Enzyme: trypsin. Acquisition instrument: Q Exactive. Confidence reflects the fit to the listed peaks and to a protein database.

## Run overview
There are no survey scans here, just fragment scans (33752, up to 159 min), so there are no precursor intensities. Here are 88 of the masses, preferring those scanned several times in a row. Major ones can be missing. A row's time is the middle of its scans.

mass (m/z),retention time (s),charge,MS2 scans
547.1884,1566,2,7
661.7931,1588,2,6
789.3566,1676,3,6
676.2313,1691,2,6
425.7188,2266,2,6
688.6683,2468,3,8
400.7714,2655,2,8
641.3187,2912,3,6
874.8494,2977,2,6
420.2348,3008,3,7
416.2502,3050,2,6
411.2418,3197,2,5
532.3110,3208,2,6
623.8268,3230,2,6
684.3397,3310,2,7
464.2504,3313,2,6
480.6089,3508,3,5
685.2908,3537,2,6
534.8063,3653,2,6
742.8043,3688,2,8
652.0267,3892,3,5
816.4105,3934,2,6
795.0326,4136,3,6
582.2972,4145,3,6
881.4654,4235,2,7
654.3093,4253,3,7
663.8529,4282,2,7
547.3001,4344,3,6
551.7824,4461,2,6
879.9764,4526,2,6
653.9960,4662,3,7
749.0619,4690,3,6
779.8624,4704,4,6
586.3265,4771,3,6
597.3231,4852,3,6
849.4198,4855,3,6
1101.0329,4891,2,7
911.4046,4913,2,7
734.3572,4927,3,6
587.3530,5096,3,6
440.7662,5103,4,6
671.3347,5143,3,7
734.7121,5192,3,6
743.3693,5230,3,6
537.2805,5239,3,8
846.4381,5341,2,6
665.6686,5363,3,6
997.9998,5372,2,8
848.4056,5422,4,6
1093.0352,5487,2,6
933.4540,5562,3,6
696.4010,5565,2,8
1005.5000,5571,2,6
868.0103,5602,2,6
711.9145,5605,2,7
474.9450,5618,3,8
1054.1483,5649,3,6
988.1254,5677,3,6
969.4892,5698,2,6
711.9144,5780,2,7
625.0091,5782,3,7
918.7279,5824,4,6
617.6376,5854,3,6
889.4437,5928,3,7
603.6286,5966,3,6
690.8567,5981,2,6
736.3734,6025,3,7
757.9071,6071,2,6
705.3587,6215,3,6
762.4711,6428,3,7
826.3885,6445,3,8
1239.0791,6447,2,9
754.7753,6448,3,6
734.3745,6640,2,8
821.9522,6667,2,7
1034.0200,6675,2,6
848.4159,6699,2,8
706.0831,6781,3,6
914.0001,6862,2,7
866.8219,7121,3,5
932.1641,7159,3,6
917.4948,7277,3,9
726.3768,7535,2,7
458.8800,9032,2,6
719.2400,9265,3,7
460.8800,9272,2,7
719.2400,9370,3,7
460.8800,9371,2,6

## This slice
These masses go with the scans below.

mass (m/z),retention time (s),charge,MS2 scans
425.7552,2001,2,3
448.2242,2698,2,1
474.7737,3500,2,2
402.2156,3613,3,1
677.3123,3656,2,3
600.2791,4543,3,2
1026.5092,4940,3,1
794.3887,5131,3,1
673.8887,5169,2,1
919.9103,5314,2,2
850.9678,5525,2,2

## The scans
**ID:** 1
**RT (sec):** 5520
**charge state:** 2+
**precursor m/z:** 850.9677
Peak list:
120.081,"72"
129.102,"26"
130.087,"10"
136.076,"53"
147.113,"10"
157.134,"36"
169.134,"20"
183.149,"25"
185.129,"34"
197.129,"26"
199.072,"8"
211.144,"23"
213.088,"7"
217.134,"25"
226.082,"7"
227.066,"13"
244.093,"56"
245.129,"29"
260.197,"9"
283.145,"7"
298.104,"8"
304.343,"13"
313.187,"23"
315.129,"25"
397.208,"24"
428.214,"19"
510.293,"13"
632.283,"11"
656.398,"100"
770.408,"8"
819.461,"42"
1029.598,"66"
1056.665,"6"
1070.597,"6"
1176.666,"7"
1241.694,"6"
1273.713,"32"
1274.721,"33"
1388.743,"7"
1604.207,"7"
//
Assignment: LAQDPFPLYPGEILK
Est. probability: 99%
Fragment assignments: y1 = 147.113, y2 = 260.197, y6 = 656.398, y7 = 819.461, y9 = 1029.598, y10 = 1176.666, y11 = 1273.713, y12 = 1388.743, b2 = 185.129, b3 = 313.187, b4 = 428.214, y1-H2O = 129.102, y1-NH3 = 130.087, a2 = 157.134, internal PL-CO = 183.149, internal PL = 211.144, internal DP = 213.088, internal PF-CO = 217.134, internal QD = 244.093, internal PF = 245.129, internal AQD = 315.129, internal PGEI = 397.208, internal PGEIL = 510.293, F immonium = 120.081, Y immonium = 136.076, y11 M+1 = 1274.721

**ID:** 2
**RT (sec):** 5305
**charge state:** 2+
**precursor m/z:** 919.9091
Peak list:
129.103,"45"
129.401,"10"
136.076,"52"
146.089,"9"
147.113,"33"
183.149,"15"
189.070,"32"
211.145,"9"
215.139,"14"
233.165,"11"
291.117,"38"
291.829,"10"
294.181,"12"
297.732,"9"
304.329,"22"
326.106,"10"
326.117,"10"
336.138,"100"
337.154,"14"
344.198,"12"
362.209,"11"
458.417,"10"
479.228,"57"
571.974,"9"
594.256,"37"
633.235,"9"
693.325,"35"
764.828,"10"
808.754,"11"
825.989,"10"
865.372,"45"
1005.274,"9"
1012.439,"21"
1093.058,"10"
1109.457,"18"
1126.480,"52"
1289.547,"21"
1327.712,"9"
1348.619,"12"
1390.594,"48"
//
Assignment: GMFLTYNFGDVDAACSK
Est. probability: 99%
Fragment assignments: y1 = 147.113, y3 = 337.154, y5 = 479.228, y6 = 594.256, y7 = 693.325, y9 = 865.372, y10 = 1012.439, y11 = 1126.480, y12 = 1289.547, y13 = 1390.594, b2 = 189.070, b3 = 336.138, y1-H2O = 129.103, y11-NH3 = 1109.457, internal LT = 215.139, internal FLT-H2O = 344.198, internal FLT = 362.209, Y immonium = 136.076

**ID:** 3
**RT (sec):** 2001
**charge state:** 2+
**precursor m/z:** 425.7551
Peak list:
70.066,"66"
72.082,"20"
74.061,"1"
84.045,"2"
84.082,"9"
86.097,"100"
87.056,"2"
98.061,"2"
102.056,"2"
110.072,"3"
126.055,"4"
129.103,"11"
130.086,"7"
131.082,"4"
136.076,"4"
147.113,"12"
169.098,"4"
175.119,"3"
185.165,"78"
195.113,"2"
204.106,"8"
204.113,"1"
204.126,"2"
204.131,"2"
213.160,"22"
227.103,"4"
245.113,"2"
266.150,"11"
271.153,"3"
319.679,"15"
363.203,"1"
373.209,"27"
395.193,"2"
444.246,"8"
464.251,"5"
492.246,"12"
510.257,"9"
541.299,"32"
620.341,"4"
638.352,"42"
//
Assignment: IVPPAPEK
Est. probability: 99%
Fragment assignments: y1 = 147.113, y3 = 373.209, y4 = 444.246, y5 = 541.299, y5²⁺ = 271.153, y6 = 638.352, y6²⁺ = 319.679, b2 = 213.160, y1-H2O = 129.103, y1-NH3 = 130.086, y6-H2O = 620.341, a2 = 185.165, internal PA = 169.098, internal PP = 195.113, internal PE = 227.103, internal PPA = 266.150, internal PPAP = 363.203, internal PAPE = 395.193, internal PPAPE = 492.246, P immonium = 70.066, V immonium = 72.082, E-H2O immonium = 84.045, K-NH3 immonium = 84.082, L/I immonium = 86.097, E immonium = 102.056

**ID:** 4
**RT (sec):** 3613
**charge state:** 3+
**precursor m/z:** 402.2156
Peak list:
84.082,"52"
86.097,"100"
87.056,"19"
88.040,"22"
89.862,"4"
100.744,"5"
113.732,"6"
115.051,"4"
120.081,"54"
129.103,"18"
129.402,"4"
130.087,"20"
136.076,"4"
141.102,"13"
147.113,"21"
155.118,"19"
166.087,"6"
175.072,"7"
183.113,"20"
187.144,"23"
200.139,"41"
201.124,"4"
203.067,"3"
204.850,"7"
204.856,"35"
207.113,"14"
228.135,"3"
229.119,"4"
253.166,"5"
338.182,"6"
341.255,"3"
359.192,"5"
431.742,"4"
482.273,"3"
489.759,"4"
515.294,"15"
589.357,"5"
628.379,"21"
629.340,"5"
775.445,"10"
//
Assignment: NLDSFLRPDK
Est. probability: 99%
Fragment assignments: y1 = 147.113, y3 = 359.192, y4 = 515.294, y5 = 628.379, y6 = 775.445, y7²⁺ = 431.742, b2 = 228.135, y1-H2O = 129.103, y1-NH3 = 130.087, a1 = 87.056, a2 = 200.139, internal DS-CO = 175.072, internal LD-CO = 201.124, internal DS = 203.067, internal LD = 229.119, internal LRPD = 482.273, K-NH3 immonium = 84.082, L/I immonium = 86.097, D immonium = 88.040, F immonium = 120.081

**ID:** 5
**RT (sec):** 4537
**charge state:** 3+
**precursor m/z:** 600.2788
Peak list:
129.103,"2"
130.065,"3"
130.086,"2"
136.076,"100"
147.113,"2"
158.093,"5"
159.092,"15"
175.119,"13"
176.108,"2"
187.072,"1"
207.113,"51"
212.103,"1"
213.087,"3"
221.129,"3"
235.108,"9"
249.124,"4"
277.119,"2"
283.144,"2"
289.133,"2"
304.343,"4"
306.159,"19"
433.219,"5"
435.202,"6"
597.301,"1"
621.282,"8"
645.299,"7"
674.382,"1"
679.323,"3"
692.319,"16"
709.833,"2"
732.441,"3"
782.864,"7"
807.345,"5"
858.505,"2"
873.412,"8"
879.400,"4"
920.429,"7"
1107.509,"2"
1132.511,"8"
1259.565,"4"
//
Assignment: AYFERPDIDAWEMR
Est. probability: 99%
Fragment assignments: y1 = 175.119, y2 = 306.159, y3 = 435.202, y4 = 621.282, y5 = 692.319, y6 = 807.345, y7 = 920.429, y9 = 1132.511, y12²⁺ = 782.864, b2 = 235.108, b7 = 879.400, b9 = 1107.509, y1-NH3 = 158.093, y2-NH3 = 289.133, a2 = 207.113, internal DA = 187.072, internal PD = 213.087, internal FE-CO = 249.124, internal FE = 277.119, internal FER = 433.219, Y immonium = 136.076, W immonium = 159.092

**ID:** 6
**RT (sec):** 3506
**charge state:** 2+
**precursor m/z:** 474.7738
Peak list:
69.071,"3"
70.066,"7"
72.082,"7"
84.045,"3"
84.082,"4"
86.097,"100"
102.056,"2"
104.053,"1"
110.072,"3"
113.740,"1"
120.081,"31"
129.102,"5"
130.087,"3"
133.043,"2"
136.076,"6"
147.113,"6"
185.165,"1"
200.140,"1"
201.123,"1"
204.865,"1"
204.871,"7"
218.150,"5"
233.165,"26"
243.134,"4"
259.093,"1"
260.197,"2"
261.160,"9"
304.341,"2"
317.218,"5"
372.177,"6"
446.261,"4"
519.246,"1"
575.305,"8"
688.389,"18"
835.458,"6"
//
Assignment: IFIEEVAK
Est. probability: 99%
Fragment assignments: y1 = 147.113, y2 = 218.150, y3 = 317.218, y4 = 446.261, y5 = 575.305, y6 = 688.389, y7 = 835.458, b2 = 261.160, y1-H2O = 129.102, y1-NH3 = 130.087, y2-H2O = 200.140, y2-NH3 = 201.123, a2 = 233.165, internal IE = 243.134, internal EE = 259.093, internal IEE = 372.177, internal FIEE = 519.246, V immonium = 72.082, E-H2O immonium = 84.045, K-NH3 immonium = 84.082, L/I immonium = 86.097, E immonium = 102.056, F immonium = 120.081

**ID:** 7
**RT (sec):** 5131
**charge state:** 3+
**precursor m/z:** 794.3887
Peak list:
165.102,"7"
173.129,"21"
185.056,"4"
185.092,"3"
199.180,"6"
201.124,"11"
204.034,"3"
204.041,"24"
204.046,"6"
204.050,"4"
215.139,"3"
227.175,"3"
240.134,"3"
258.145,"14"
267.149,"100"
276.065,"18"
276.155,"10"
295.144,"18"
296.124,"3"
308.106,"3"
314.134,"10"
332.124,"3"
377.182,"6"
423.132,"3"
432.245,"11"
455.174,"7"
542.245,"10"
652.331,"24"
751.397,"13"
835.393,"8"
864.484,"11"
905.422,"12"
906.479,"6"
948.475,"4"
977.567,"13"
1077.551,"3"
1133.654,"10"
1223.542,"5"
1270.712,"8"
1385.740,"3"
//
Assignment: FFC(cam)DPSELDHGVLIVGYGVEK
Est. probability: 99%
Fragment assignments: y2 = 276.155, y4 = 432.245, y6 = 652.331, y7 = 751.397, y8 = 864.484, y9 = 977.567, y11 = 1133.654, y12 = 1270.712, y13 = 1385.740, y17²⁺ = 906.479, b2 = 295.144, b3 = 455.174, y2-H2O = 258.145, a2 = 267.149, internal PS = 185.092, internal LI-CO = 199.180, internal LI = 227.175, internal C(cam)D = 276.065, internal PSE-H2O = 296.124, internal FC(cam) = 308.106, internal PSE = 314.134, internal VGYG = 377.182, internal FC(cam)D = 423.132, internal PSELD = 542.245

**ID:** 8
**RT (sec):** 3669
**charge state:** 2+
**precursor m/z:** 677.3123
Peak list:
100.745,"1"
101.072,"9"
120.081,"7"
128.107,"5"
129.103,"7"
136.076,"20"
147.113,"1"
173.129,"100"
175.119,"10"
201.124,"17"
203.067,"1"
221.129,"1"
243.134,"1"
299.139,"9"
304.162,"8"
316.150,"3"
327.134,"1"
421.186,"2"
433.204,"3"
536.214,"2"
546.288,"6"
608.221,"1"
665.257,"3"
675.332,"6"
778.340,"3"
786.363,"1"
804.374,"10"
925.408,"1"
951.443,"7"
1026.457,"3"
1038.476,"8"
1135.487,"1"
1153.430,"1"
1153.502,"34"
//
Assignment: TVDSFEELEER
Est. probability: 99%
Fragment assignments: y1 = 175.119, y2 = 304.162, y3 = 433.204, y4 = 546.288, y5 = 675.332, y6 = 804.374, y7 = 951.443, y8 = 1038.476, y9 = 1153.502, b2 = 201.124, b3 = 316.150, y6-H2O = 786.363, y9-H2O = 1135.487, a2 = 173.129, internal DS = 203.067, internal EL = 243.134, F immonium = 120.081

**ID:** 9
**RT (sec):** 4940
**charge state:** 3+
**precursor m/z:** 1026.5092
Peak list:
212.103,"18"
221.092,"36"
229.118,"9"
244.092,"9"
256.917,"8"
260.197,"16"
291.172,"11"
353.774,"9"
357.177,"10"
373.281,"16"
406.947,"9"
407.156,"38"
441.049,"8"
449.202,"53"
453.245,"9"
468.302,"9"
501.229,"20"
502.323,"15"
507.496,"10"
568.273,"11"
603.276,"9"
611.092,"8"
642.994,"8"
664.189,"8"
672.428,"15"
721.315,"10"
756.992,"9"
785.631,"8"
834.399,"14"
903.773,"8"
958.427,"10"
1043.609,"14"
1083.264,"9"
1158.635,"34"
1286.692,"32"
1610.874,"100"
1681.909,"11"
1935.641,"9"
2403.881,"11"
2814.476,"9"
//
Assignment: YGIDATNVGDEGGFAPNIQDNKEGLELLK
Est. probability: 90%
Fragment assignments: y2 = 260.197, y3 = 373.281, y4 = 502.323, y6 = 672.428, y9 = 1043.609, y10 = 1158.635, y11 = 1286.692, y14 = 1610.874, y15 = 1681.909, b2 = 221.092, b4 = 449.202, b8 = 834.399, b6-H2O = 603.276, internal PN = 212.103, internal ID = 229.118, internal QD = 244.092, internal IQD = 357.177, internal PNIQ = 453.245, internal PNIQD = 568.273

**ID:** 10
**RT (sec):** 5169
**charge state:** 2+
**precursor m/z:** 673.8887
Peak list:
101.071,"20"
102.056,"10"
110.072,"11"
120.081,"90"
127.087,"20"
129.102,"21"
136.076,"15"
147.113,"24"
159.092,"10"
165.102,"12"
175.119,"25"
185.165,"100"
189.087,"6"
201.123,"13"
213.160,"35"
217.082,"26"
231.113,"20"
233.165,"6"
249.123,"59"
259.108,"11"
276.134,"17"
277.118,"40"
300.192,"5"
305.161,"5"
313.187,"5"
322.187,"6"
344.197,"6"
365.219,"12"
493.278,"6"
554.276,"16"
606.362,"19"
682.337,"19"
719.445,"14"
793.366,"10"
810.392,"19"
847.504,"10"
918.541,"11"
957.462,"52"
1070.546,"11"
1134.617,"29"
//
Assignment: VLSEAQILQAFK
Est. probability: 99%
Fragment assignments: y1 = 147.113, y3 = 365.219, y4 = 493.278, y5 = 606.362, y6 = 719.445, y7 = 847.504, y8 = 918.541, y10 = 1134.617, b2 = 213.160, b3 = 300.192, y1-H2O = 129.102, a2 = 185.165, internal SE-CO = 189.087, internal LS = 201.123, internal SE = 217.082, internal AQI = 313.187, Q immonium = 101.071, E immonium = 102.056, F immonium = 120.081
Looks chimeric with: EFIFQQTMFR (2+, m/z 673.83): y1 = 175.119, b2 = 277.118, y2 = 322.187, y4 = 554.276, y5 = 682.337, y6 = 810.392, y7 = 957.462, y8 = 1070.546

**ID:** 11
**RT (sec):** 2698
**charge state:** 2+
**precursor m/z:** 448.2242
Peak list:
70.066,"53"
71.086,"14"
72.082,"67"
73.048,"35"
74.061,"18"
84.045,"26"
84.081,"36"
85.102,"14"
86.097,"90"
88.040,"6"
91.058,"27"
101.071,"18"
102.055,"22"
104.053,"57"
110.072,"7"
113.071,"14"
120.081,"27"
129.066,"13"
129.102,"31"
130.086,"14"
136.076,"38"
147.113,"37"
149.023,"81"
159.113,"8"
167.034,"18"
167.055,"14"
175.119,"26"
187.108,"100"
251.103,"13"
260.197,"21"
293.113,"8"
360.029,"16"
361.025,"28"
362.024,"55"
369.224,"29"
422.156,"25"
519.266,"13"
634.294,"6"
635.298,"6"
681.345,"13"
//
Assignment: DVYEEIK
Est. probability: 55%
Fragment assignments: y1 = 147.113, y2 = 260.197, y5 = 681.345, y1-H2O = 129.102, y1-NH3 = 130.086, a1 = 88.040, a2 = 187.108, internal YEE = 422.156, V immonium = 72.082, E-H2O immonium = 84.045, K-NH3 immonium = 84.081, L/I immonium = 86.097, E immonium = 102.055, Y immonium = 136.076

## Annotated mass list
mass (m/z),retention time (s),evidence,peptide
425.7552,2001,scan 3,IVPPAPEK
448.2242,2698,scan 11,DVYEEIK (uncertain)
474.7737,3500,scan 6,IFIEEVAK
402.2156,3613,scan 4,NLDSFLRPDK
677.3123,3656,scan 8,TVDSFEELEER
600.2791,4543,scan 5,AYFERPDIDAWEMR
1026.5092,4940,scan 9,YGIDATNVGDEGGFAPNIQDNKEGLELLK
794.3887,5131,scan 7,FFC(cam)DPSELDHGVLIVGYGVEK
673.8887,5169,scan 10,VLSEAQILQAFK
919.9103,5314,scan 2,GMFLTYNFGDVDAACSK
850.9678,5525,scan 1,LAQDPFPLYPGEILK